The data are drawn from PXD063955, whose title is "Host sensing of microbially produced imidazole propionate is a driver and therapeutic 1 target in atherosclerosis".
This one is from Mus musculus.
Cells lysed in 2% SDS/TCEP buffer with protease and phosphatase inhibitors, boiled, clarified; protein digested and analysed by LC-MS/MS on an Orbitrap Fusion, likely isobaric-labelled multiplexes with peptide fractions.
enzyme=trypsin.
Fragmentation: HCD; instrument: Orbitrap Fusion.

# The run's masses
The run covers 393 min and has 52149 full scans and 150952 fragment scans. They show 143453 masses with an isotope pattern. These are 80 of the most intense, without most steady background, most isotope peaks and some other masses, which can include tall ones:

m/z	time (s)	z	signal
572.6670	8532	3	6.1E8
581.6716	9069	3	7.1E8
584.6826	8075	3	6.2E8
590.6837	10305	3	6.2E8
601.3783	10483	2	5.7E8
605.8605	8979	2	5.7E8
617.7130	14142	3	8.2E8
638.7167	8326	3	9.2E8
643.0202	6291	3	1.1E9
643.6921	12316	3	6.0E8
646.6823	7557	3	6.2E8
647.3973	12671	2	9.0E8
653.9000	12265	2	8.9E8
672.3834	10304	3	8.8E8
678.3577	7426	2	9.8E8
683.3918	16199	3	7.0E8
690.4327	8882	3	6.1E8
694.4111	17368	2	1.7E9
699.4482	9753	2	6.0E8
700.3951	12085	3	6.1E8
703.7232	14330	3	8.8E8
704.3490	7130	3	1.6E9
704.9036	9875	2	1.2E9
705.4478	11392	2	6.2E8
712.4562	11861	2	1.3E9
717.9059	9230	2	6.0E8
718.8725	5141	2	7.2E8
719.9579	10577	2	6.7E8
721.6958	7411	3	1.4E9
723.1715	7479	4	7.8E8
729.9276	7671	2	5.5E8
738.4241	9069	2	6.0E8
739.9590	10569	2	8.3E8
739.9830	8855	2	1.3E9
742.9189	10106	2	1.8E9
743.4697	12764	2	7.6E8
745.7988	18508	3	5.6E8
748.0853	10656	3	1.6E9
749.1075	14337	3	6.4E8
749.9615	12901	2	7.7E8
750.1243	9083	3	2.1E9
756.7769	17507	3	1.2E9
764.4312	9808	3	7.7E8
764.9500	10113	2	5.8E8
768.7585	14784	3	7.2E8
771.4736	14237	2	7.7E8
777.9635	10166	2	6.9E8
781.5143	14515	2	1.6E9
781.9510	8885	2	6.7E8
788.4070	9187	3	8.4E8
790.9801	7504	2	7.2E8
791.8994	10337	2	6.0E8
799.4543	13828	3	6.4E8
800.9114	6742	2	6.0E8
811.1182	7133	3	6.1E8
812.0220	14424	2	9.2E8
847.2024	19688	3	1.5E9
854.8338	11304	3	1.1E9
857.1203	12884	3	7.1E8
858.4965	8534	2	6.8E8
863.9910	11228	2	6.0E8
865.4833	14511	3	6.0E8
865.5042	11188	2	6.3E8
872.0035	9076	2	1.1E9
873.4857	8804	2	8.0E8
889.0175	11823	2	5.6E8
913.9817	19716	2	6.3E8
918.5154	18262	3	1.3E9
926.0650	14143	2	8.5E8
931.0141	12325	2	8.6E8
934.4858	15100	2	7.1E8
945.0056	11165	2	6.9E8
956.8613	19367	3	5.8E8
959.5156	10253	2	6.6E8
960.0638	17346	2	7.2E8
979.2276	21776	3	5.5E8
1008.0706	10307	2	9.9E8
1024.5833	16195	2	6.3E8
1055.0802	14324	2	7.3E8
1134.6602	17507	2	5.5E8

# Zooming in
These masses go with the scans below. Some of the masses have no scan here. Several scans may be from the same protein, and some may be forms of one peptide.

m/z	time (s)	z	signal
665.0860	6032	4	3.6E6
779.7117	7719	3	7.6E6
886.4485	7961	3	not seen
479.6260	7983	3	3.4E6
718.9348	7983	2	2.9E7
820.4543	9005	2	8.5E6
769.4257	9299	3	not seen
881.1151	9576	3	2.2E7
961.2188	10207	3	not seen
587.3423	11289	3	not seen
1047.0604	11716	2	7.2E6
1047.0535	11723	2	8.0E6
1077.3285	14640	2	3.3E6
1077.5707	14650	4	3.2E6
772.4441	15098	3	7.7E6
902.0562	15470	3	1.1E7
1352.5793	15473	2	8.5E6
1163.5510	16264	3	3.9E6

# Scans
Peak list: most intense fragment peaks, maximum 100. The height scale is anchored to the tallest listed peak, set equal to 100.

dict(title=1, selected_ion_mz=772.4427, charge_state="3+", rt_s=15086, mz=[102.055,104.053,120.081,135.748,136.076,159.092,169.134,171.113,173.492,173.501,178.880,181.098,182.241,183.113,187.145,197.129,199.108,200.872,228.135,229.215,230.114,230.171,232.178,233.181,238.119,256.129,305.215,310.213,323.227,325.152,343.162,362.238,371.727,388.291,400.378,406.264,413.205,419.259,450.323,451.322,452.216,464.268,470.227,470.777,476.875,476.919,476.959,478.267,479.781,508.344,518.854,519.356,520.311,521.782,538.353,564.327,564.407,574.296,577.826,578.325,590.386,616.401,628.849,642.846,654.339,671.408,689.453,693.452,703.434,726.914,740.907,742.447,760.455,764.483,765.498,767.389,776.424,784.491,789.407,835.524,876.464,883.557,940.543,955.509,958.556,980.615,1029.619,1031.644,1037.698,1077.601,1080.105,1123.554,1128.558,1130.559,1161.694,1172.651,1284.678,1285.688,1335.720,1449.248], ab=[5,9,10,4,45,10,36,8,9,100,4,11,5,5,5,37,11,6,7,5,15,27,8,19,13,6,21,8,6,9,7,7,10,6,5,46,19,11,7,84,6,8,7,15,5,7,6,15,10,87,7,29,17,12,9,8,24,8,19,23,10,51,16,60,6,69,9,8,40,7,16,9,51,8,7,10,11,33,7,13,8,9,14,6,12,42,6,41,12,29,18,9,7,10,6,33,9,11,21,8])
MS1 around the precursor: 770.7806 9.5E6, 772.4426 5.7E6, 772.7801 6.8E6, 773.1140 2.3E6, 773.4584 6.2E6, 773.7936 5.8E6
Proposed peptide: [+304.2071]-TPLSGPTVDYPVLYGK[+304.2071]
Posterior probability: 99%
Ions assigned:
508.344  y2
451.322  y1
671.408  y3
616.401  b3
760.455  b5
406.264  b1
136.076  Y immonium
980.615  y6
703.434  b4
1172.651  b9
784.491  y4
305.215  whole tag
1335.720  b10
413.205  int. PTVD
940.543  b7-18
238.119  int. GPT-18
958.556  b7
742.447  b5-18
883.557  y5
310.213  int. PVL
343.162  int. SGPT
256.129  int. GPT

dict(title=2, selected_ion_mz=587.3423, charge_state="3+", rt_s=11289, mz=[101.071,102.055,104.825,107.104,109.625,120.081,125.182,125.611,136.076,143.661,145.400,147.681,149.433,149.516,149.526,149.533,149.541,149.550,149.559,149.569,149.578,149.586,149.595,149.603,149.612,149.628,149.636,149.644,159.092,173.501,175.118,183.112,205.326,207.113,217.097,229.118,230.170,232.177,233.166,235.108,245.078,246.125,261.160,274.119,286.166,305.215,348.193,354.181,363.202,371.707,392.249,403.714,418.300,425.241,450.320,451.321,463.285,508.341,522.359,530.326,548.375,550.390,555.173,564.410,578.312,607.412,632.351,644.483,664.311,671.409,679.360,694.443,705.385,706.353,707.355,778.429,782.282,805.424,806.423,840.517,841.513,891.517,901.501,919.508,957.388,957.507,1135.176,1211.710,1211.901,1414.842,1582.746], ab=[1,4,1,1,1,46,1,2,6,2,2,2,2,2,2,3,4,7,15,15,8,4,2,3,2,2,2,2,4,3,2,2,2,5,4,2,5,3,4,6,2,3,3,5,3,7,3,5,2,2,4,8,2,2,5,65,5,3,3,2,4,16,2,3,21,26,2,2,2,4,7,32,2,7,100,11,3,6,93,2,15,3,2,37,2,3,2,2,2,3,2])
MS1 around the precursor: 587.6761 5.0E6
Proposed peptide: [+304.2071]-SADEVLFSGVK[+304.2071]
Posterior probability: 99%
Ions assigned:
707.355  b4
806.423  b5
451.321  y1
120.081  F immonium
919.508  b6
694.443  y4
607.412  y3
578.312  b3
550.390  y2
841.513  y5
778.429  a5
305.215  whole tag
679.360  a4
235.108  int. FS
463.285  b2
207.113  int. FS-28
233.166  int. LF-28
102.055  E immonium
217.097  int. FS-18
392.249  b1
261.160  int. LF
891.517  a6
348.193  int. LFS
901.501  b6-18
229.118  int. EV
245.078  int. DE

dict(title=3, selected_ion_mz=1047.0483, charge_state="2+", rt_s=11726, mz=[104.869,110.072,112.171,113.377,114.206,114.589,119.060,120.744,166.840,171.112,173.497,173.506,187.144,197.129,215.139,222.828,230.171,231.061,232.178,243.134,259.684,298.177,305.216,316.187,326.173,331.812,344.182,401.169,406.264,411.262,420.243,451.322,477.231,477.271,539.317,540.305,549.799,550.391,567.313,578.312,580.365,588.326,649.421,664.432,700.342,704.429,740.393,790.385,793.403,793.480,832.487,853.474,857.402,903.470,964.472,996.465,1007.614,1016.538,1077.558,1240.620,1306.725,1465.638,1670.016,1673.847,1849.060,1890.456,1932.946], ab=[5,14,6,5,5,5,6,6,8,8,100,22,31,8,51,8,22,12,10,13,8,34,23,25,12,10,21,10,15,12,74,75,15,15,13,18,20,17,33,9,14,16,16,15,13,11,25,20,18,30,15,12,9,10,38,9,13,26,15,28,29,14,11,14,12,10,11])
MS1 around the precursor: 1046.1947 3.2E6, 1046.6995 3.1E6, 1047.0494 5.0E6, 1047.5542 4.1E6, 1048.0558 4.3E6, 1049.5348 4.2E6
Proposed peptide: [+304.2071]-DFPEGNIYLC[+57.0215]EK[+304.2071]
Posterior probability: 99%
Ions assigned:
451.322  y1
420.243  b1
964.472  b6
567.313  b2
1240.620  b8
1016.538  y5
740.393  y3
305.216  whole tag
793.403  b4
1077.558  b7
580.365  y2
1673.847  y11
539.317  a2
853.474  y4

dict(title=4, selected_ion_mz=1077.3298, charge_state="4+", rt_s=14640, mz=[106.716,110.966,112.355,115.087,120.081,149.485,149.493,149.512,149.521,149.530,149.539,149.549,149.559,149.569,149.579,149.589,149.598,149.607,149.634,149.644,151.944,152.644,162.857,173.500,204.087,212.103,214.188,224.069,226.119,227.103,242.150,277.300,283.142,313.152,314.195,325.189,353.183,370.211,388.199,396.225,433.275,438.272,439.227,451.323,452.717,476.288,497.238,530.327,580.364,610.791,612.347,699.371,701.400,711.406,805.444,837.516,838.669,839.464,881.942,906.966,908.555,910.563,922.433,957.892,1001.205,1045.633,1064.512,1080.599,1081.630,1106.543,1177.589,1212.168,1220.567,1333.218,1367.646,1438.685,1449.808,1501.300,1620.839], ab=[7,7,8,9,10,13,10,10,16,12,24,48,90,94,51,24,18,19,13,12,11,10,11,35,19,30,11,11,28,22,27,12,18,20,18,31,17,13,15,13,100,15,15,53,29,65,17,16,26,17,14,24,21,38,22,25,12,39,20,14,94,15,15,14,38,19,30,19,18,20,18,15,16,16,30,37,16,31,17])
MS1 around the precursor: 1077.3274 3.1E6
Proposed peptide: [+304.2071]-QPPPLAPQSPQGGVLGGGSSNQQQQIQLQQLQMEK[+304.2071] isolated at M+1
Posterior probability: 75%
Other possibilities: [+304.2071]-QPPPLAPQSPQGGVLGGGSSN[+0.9840]QQQQIQLQQLQMEK[+304.2071], 5%
Either deamidation, or the instrument picked a heavier isotope.
Ions assigned for the first candidate:
433.275  b1
908.555  b6
476.288  int. PPPLA
451.323  y1
839.464  y4
711.406  y3
580.364  y2
837.516  b5
313.152  int. PQS
1080.599  y6
283.142  int. PQG
1449.808  y9
530.327  b2
370.211  int. QQI

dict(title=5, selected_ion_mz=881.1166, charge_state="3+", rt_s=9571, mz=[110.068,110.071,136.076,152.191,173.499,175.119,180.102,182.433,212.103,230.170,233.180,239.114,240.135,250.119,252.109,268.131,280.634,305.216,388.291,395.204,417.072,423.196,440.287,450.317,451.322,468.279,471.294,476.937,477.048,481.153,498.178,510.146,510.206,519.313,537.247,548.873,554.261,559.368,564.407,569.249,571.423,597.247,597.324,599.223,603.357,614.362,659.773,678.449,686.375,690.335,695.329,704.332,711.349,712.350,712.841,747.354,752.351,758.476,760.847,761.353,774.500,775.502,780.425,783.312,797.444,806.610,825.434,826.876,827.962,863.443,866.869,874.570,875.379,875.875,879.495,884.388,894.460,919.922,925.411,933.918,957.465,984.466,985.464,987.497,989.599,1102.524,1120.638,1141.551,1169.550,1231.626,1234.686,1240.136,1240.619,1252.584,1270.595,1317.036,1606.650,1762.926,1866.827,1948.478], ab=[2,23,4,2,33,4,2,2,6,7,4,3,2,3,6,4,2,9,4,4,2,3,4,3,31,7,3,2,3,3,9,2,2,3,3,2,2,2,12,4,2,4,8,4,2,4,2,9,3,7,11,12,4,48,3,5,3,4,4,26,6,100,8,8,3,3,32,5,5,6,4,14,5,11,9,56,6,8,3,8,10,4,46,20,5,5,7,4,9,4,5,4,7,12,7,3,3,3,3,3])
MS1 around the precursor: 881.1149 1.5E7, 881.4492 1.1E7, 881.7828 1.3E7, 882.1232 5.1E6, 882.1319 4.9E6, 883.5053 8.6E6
Proposed peptide: [+304.2071]-YEDIC[+57.0215]PSTHNMDVPNIK[+304.2071]
Posterior probability: 99%
Ions assigned:
775.502  y4
884.388  b12(2+)
712.350  b3
985.464  b5
825.434  b4
451.322  y1
761.353  b10(2+)
110.071  H immonium
874.570  y5
1252.584  b8-18
704.332  b9(2+)
564.407  y2
875.875  b12-17(2+)
695.329  b9-18(2+)
957.465  a5
498.178  int. HNMD
1169.550  b7
678.449  y3
305.216  whole tag
597.324  b2
933.918  b13(2+)
1120.638  y7
468.279  b1
1270.595  b8
252.109  int. HN
212.103  int. PN
826.876  b11(2+)
875.379  b12-18(2+)
989.599  y6
1234.686  y8
1141.551  a7
136.076  Y immonium
758.476  y4-17
440.287  a1
686.375  y9(2+)
239.114  int. TH
925.411  b13-17(2+)
1866.827  b13
537.247  int. PSTHN
752.351  b10-18(2+)
797.444  a4

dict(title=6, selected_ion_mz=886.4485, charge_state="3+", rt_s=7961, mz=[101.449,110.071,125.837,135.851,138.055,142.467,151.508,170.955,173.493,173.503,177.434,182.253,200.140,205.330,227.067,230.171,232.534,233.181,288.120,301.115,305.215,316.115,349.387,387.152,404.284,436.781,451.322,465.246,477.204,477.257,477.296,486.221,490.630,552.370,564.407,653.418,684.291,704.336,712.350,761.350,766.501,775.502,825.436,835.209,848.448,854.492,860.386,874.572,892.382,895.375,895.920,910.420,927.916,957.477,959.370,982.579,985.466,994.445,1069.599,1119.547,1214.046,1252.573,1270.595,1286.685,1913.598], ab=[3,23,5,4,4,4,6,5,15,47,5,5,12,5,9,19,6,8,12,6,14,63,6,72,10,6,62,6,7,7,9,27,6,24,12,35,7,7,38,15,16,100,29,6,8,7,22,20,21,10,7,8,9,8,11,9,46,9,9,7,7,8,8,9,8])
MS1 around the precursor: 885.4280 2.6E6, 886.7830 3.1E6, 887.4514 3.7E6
Compared with scan 5, the neutral mass is about 16.00 Da heavier. Shared peaks include scan 5's b5, b8, b9(2+), b10(2+), y1, y2, y4 and y5. Shifted by that mass, divided by the ion's charge: scan 5's b12(2+) to 892.382.
Proposed peptide: [+304.2071]-YEDIC[+57.0215]PSTHNM[+15.9949]DVPNIK[+304.2071]
Posterior probability: 99%
Ions assigned:
775.502  y4
451.322  y1
985.466  b5
712.350  b3
825.436  b4
110.071  H immonium
892.382  b12(2+)
874.572  y5
761.350  b10(2+)
305.215  whole tag
564.407  y2
1270.595  b8
957.477  a5
704.336  b9(2+)

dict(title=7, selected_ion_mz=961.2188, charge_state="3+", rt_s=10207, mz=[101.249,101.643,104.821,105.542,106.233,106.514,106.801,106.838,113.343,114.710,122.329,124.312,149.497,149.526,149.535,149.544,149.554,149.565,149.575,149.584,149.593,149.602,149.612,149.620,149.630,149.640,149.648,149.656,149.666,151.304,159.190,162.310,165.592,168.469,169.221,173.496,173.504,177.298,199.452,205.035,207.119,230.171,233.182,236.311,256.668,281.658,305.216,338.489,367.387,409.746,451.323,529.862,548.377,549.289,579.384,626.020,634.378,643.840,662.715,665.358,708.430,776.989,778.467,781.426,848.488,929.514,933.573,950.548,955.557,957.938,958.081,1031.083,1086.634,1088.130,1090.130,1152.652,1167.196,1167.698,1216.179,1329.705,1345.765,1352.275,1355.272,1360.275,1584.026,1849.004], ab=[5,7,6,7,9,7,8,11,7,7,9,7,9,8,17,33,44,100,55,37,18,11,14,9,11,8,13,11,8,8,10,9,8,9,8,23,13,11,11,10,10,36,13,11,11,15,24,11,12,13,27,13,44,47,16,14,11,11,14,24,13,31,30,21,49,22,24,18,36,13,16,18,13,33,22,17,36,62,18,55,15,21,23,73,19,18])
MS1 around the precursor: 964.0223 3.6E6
Proposed peptide: [+304.2071]-EDLRLPEGDLGK[+304.2071]EIEQK[+304.2071]
Posterior probability: 90%
Ions assigned:
1167.698  y15(2+) M+1
1329.705  b9
549.289  b2
955.557  p-17(3+)
1167.196  y15(2+)
776.989  y8(2+)
778.467  y15(3+)
451.323  y1
665.358  b9(2+)
305.216  whole tag
1216.179  b16(2+)
1031.083  b13(2+)
950.548  y5
579.384  y2
409.746  b4(2+)
708.430  y3
634.378  a3

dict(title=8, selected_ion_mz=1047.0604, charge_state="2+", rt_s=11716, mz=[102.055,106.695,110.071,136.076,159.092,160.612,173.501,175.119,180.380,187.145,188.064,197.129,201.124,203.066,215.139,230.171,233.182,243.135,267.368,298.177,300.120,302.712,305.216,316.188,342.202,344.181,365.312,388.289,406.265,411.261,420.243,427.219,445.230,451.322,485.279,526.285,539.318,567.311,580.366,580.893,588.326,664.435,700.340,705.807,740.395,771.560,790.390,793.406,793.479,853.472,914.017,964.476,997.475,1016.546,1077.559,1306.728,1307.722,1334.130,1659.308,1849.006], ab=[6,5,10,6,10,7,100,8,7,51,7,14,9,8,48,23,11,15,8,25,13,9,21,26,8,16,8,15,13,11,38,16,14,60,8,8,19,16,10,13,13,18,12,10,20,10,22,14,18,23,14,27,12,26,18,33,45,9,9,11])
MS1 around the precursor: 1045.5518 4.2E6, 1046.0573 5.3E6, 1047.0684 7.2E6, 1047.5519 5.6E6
Same precursor as scan 3 and at about the same time. The peaks in common include scan 3's b2, b4, b6, b7, y1, y2, y3 and y5.
Proposed peptide: [+304.2071]-DFPEGNIYLC[+57.0215]EK[+304.2071]
Posterior probability: 90%
Ions assigned:
451.322  y1
420.243  b1
964.476  b6
1016.546  y5
305.216  whole tag
740.395  y3
539.318  a2
1077.559  b7
567.311  b2
793.406  b4
580.366  y2
102.055  E immonium
136.076  Y immonium

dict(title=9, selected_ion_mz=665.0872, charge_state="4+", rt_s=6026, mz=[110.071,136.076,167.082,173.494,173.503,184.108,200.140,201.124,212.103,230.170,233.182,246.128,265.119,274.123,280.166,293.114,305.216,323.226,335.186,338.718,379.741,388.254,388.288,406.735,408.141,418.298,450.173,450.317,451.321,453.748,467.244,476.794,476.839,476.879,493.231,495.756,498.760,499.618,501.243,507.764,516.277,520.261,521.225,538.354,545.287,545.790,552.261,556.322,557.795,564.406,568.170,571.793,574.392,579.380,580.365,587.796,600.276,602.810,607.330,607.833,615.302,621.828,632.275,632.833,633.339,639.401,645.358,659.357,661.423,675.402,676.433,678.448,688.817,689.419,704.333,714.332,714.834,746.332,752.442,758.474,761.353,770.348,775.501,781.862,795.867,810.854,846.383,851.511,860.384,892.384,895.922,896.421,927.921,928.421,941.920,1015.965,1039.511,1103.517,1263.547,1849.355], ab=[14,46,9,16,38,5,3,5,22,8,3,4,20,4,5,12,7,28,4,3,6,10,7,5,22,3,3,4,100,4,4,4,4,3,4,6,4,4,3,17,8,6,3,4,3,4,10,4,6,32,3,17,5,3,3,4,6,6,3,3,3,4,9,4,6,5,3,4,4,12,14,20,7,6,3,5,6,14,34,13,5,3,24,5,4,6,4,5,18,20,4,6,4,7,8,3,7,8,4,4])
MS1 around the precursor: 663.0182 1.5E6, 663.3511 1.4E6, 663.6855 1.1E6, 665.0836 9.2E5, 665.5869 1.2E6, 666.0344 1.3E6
The same neutral mass as scan 6, at another charge, but 32 min earlier. Recurring here: scan 6's b9(2+), b10(2+), b12(2+), y1, y2 and y4.
Proposed peptide: [+304.2071]-YEDIC[+57.0215]PSTHNM[+15.9949]DVPNIK[+304.2071]
Posterior probability: 90%
Ions assigned:
451.321  y1
136.076  Y immonium
564.406  y2
775.501  y4
678.448  y3
892.384  b12(2+)
110.071  H immonium
758.474  y4-17
388.254  y4(2+)
941.920  b13(2+)
305.216  whole tag
379.741  y4-17(2+)
761.353  b10(2+)
661.423  y3-17
704.333  b9(2+)
Likely co-fragmented peptide: [+304.2071]-IQEHSDQVPVGNIPR [z=3] - y5 556.322, b3 675.402, y7 752.442, y8 851.511

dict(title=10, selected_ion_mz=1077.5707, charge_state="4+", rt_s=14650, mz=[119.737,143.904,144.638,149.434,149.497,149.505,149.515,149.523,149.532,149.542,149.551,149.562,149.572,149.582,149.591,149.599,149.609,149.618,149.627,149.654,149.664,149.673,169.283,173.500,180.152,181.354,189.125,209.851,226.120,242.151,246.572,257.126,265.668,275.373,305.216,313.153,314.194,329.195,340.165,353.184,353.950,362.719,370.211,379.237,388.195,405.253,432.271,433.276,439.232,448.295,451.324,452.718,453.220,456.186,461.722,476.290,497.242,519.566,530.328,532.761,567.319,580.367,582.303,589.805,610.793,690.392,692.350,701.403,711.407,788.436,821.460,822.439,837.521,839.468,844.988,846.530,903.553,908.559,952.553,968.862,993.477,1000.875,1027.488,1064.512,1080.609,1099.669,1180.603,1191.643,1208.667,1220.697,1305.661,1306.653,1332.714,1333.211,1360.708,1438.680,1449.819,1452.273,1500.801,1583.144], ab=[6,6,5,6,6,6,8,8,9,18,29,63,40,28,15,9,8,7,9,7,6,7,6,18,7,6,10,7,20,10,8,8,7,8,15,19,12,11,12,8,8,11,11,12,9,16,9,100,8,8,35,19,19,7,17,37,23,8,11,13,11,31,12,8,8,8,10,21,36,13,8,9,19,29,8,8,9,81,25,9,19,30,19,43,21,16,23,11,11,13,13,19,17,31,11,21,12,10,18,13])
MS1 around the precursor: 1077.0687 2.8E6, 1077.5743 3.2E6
Proposed peptide: [+304.2071]-QPPPLAPQSPQGGVLGGGSSN[+0.9840]QQQQIQLQQLQMEK[+304.2071] isolated at M+1
Posterior probability: 35%
Other possibilities: [+304.2071]-QPPPLAPQSPQ[+0.9840]GGVLGGGSSNQQQQIQLQQLQMEK[+304.2071] isolated at M+1, 10%; [+304.2071]-QPPPLAPQSPQGGVLGGGSSNQ[+0.9840]QQQIQLQQLQMEK[+304.2071] isolated at M+1, 10%; [+304.2071]-QPPPLAPQSPQGGVLGGGSSNQQQQIQLQQLQMEK[+304.2071] isolated at M+2, 10%
Either deamidation, or the instrument picked a heavier isotope.
Ions assigned for the first candidate:
433.276  b1
908.559  b6
476.290  int. PPPLA
711.407  y3
451.324  y1
580.367  y2
839.468  y4
952.553  y5
1080.609  y6
313.153  int. PQS
837.521  b5
405.253  int. PPPL
305.216  whole tag
1220.697  b9
340.165  int. PQGG
379.237  int. PPLA
1449.819  y9
530.328  b2
370.211  int. QQI
1208.667  y7
1191.643  y7-17
822.439  y4-17
439.232  int. PQGGV
821.460  y4-18

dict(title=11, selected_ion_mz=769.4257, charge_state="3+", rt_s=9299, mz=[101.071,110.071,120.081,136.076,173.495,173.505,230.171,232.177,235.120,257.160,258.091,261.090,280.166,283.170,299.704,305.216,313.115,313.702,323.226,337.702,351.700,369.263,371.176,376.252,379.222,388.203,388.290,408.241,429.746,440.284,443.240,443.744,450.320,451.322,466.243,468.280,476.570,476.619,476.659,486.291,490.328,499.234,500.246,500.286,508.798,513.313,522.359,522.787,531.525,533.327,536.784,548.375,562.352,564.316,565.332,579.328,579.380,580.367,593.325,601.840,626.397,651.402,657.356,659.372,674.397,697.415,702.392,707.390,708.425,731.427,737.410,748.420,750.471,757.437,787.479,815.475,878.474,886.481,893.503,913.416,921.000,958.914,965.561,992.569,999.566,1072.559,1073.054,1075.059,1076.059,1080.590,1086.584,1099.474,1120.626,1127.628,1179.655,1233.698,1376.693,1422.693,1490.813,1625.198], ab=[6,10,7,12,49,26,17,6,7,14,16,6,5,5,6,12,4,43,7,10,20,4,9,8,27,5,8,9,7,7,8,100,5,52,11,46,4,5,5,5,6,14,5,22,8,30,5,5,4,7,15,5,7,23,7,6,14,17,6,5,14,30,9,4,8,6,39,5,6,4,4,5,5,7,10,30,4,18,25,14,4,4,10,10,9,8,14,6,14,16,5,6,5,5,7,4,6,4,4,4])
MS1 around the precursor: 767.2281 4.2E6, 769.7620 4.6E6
Proposed peptide: [+304.2071]-NSHRSLSGC[+57.0215]PIAAAEK[+304.2071]
Posterior probability: 80%
Ions assigned:
443.744  b5(2+)
451.322  y1
651.402  y3
500.286  b6(2+)
886.481  b5
580.367  y2
305.216  whole tag
110.071  H immonium
371.176  int. C[+57.0215]PI
999.566  b6
562.352  y2-18
1086.584  b7

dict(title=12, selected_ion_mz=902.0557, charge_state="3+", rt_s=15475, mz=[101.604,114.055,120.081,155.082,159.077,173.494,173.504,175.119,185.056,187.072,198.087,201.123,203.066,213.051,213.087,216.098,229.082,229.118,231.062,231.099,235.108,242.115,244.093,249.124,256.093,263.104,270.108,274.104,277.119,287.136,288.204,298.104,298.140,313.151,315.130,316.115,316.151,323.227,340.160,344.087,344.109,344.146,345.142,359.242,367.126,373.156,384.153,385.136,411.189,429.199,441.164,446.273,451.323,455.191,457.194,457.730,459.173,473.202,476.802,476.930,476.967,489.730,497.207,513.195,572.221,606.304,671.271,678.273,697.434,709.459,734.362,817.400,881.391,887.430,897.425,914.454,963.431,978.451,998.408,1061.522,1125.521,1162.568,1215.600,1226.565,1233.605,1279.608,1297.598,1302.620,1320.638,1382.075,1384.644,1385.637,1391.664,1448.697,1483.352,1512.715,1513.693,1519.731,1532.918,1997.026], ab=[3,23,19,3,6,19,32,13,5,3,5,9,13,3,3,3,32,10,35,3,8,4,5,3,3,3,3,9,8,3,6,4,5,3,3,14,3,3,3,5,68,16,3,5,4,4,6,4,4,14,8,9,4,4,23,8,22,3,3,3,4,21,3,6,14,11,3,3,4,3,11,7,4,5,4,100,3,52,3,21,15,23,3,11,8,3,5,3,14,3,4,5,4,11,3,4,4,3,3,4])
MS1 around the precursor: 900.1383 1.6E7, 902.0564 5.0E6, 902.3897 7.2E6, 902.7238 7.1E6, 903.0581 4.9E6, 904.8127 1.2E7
Proposed peptide: [+42.0106]-ADDLDFETGDAGASATFPM[+15.9949]QC[+57.0215]SALR
Posterior probability: 99%
Ions assigned:
914.454  y8-64
344.109  b3
978.451  y8
229.082  b2
114.055  b1
1162.568  y10-64
457.194  b4
459.173  int. DDLD
1061.522  y9-64
489.730  y8(2+)
120.081  F immonium
344.146  int. DDL
1125.521  y9
1320.638  y12-64
572.221  b5
429.199  a4
316.115  a3
175.119  y1
606.304  y5
1448.697  y14-64
734.362  y6
1226.565  y10
274.104  int. TGD
446.273  y4
457.730  y8-64(2+)
1233.605  y11-64
817.400  y7-64
288.204  y2
244.093  int. GDA
198.087  int. GAS-18
1297.598  y11
359.242  y3
1385.637  y12 M+1
1384.644  y12
373.156  int. PM[+15.9949]Q
881.391  y7
1519.731  y15-64
345.142  int. TGDA
315.130  int. DAGA
287.136  int. AGAS
256.093  int. TGD-18
216.098  int. GAS

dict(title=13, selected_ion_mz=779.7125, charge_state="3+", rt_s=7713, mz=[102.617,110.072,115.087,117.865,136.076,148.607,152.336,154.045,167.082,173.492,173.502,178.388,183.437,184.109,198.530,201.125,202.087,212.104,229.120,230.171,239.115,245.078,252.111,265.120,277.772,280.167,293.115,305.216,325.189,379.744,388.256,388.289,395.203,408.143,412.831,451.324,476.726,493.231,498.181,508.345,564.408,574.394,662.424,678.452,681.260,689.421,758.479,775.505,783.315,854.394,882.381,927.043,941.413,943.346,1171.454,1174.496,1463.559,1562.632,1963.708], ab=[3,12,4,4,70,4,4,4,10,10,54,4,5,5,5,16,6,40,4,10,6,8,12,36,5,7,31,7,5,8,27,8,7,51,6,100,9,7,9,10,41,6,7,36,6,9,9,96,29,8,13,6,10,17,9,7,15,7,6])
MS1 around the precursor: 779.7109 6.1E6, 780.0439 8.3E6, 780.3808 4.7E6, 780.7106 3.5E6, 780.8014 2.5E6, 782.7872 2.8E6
Against scan 5, the neutral mass is about 304.21 Da lighter. Shared peaks include that scan's y1, y2, y3 and y4. Shifted by that mass: scan 5's b2 to 293.115, b3 to 408.143, b5 to 681.260, b13 to 1562.632.
Proposed peptide: YEDIC[+57.0215]PSTHNMDVPNIK[+304.2071]
Posterior probability: 99%
Ions assigned:
451.324  y1
775.505  y4
136.076  Y immonium
408.143  b3
564.408  y2
212.104  int. PN
265.120  a2
678.452  y3
293.115  b2
388.256  y4(2+)
201.125  int. DI-28
1463.559  b12
252.111  int. HN
110.072  H immonium
758.479  y4-17
498.181  int. HNMD
379.744  y4-17(2+)
245.078  int. ED
305.216  whole tag
1562.632  b13
681.260  b5
239.115  int. TH
184.109  int. PN-28
325.189  int. PNI
229.120  int. DI

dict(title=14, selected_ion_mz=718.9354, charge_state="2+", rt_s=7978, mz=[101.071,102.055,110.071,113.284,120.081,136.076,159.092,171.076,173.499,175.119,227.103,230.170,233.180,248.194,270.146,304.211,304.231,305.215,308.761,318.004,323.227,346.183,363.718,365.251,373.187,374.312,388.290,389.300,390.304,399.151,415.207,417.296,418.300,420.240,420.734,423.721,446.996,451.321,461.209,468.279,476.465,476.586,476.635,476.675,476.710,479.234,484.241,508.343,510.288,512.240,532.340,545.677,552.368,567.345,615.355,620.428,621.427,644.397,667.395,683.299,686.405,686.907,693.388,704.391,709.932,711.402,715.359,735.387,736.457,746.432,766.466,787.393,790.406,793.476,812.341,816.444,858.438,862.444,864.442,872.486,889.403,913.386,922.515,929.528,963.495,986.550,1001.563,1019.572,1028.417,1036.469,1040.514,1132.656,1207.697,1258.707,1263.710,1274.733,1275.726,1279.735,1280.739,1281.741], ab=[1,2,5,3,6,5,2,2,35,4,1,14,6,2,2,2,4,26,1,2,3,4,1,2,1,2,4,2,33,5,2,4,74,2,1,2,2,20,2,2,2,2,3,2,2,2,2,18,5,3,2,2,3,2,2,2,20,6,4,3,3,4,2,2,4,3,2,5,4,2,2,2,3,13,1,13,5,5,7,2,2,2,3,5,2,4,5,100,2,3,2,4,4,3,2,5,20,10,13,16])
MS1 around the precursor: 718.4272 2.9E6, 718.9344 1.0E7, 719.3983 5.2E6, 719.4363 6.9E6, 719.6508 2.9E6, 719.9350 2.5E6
Proposed peptide: [+304.2071]-LPEGDLGK[+304.2071]
Posterior probability: 99%
Ions assigned:
1019.572  y7
418.300  b1
390.304  a1
305.215  whole tag
621.427  y3
451.321  y1
508.343  y2
816.444  b5
793.476  y5
644.397  b3
510.288  y7(2+)
929.528  b6
1001.563  y7-18
399.151  int. PEGD
986.550  b7
709.932  p-18(2+)
736.457  y4
922.515  y6
512.240  int. PEGDL
102.055  E immonium
227.103  int. PE

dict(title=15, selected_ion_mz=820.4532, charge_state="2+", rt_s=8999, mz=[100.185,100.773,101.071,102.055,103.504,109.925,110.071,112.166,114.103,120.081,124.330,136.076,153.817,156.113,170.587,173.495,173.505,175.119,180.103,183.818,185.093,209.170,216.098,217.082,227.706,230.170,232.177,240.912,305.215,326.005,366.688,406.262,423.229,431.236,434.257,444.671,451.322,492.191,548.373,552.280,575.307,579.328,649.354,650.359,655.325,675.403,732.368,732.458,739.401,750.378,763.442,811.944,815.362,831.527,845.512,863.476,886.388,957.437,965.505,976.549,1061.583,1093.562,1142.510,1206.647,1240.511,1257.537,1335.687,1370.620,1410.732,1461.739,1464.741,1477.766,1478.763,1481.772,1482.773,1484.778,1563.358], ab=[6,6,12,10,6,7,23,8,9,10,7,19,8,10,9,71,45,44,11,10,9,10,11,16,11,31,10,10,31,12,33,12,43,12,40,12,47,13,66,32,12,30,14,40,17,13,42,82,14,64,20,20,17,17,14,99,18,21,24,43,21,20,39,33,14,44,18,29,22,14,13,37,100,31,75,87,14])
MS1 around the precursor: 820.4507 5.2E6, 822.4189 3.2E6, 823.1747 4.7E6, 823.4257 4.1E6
Proposed peptide: [+304.2071]-EIQGISEQYLR
Posterior probability: 99%
Ions assigned:
175.119  y1
434.257  b1
1206.647  y10
305.215  whole tag
579.328  y4
965.505  y8
1061.583  b7
1093.562  y9
811.944  p-17(2+)
136.076  Y immonium
1335.687  b9-17
845.512  b5
675.403  b3
406.262  a1
101.071  Q immonium
102.055  E immonium

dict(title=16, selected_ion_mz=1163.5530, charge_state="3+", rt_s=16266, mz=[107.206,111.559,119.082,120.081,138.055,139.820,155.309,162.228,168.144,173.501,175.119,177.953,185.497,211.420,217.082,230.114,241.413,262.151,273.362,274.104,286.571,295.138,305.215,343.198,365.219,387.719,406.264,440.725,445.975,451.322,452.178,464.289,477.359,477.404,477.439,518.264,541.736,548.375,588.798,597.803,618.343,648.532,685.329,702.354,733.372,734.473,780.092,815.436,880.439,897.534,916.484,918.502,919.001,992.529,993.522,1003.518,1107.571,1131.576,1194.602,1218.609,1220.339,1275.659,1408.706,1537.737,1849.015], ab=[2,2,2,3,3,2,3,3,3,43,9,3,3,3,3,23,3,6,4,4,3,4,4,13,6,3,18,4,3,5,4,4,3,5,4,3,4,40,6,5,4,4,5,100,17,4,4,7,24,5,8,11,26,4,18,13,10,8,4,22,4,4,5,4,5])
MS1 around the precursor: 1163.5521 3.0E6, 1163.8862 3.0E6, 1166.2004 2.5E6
Proposed peptide: [+304.2071]-TPDDFLNSVDEMDTGDTISQSTLPSQQSR
Posterior probability: 99%
Ions assigned:
702.354  y6
880.439  b5
1218.609  y11
406.264  b1
993.522  b6
733.372  b4
1003.518  y9
1107.571  b7
175.119  y1
916.484  y8
1131.576  y10
815.436  y7
262.151  y2
1408.706  b10
685.329  y6-17
1537.737  b11
305.215  whole tag
618.343  b3
1275.659  b9-18
274.104  int. DTG
1194.602  b8
518.264  y4
217.082  int. DT
120.081  F immonium

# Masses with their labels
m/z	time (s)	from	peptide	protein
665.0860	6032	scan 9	[+304.2071]-YEDIC[+57.0215]PSTHNM[+15.9949]DVPNIK[+304.2071]	Eif5a (or a close relative)
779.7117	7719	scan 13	YEDIC[+57.0215]PSTHNMDVPNIK[+304.2071]	Eif5a (or a close relative)
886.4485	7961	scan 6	[+304.2071]-YEDIC[+57.0215]PSTHNM[+15.9949]DVPNIK[+304.2071]	Eif5a (or a close relative)
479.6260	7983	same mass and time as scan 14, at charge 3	[+304.2071]-LPEGDLGK[+304.2071]	Eif5a
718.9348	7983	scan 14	[+304.2071]-LPEGDLGK[+304.2071]	Eif5a
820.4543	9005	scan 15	[+304.2071]-EIQGISEQYLR	Xrn1
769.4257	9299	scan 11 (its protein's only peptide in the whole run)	[+304.2071]-NSHRSLSGC[+57.0215]PIAAAEK[+304.2071] (uncertain)	Myt1l, if the peptide is right (rests on one peptide)
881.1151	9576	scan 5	[+304.2071]-YEDIC[+57.0215]PSTHNMDVPNIK[+304.2071]	Eif5a (or a close relative)
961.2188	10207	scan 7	[+304.2071]-EDLRLPEGDLGK[+304.2071]EIEQK[+304.2071]	Eif5a
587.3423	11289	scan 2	[+304.2071]-SADEVLFSGVK[+304.2071]	Snx5
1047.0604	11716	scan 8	[+304.2071]-DFPEGNIYLC[+57.0215]EK[+304.2071]	Ldah
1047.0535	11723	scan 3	[+304.2071]-DFPEGNIYLC[+57.0215]EK[+304.2071]	Ldah
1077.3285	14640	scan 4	[+304.2071]-QPPPLAPQSPQGGVLGGGSSNQQQQIQLQQLQMEK[+304.2071] isolated at M+1 (uncertain)	Yap1, if the peptide is right
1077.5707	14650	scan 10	[+304.2071]-QPPPLAPQSPQGGVLGGGSSN[+0.9840]QQQQIQLQQLQMEK[+304.2071] isolated at M+1 (only a guess)	Yap1, if the peptide is right
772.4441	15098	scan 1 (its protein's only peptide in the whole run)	[+304.2071]-TPLSGPTVDYPVLYGK[+304.2071]	Pias4 (rests on one peptide)
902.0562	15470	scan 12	[+42.0106]-ADDLDFETGDAGASATFPM[+15.9949]QC[+57.0215]SALR	Eif5a
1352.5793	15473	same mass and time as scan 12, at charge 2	[+42.0106]-ADDLDFETGDAGASATFPM[+15.9949]QC[+57.0215]SALR	Eif5a
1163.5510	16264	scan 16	[+304.2071]-TPDDFLNSVDEMDTGDTISQSTLPSQQSR	Yap1

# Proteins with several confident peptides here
- Scans 5, 6, 7, 9, 12, 13 and 14: 4 peptides of Eukaryotic translation initiation factor 5A-1 (Eif5a, P63242). These scans cover residues 2-26, 69-85 and 110-126 of its 154 residues. 1 of the peptides could also come from a close relative.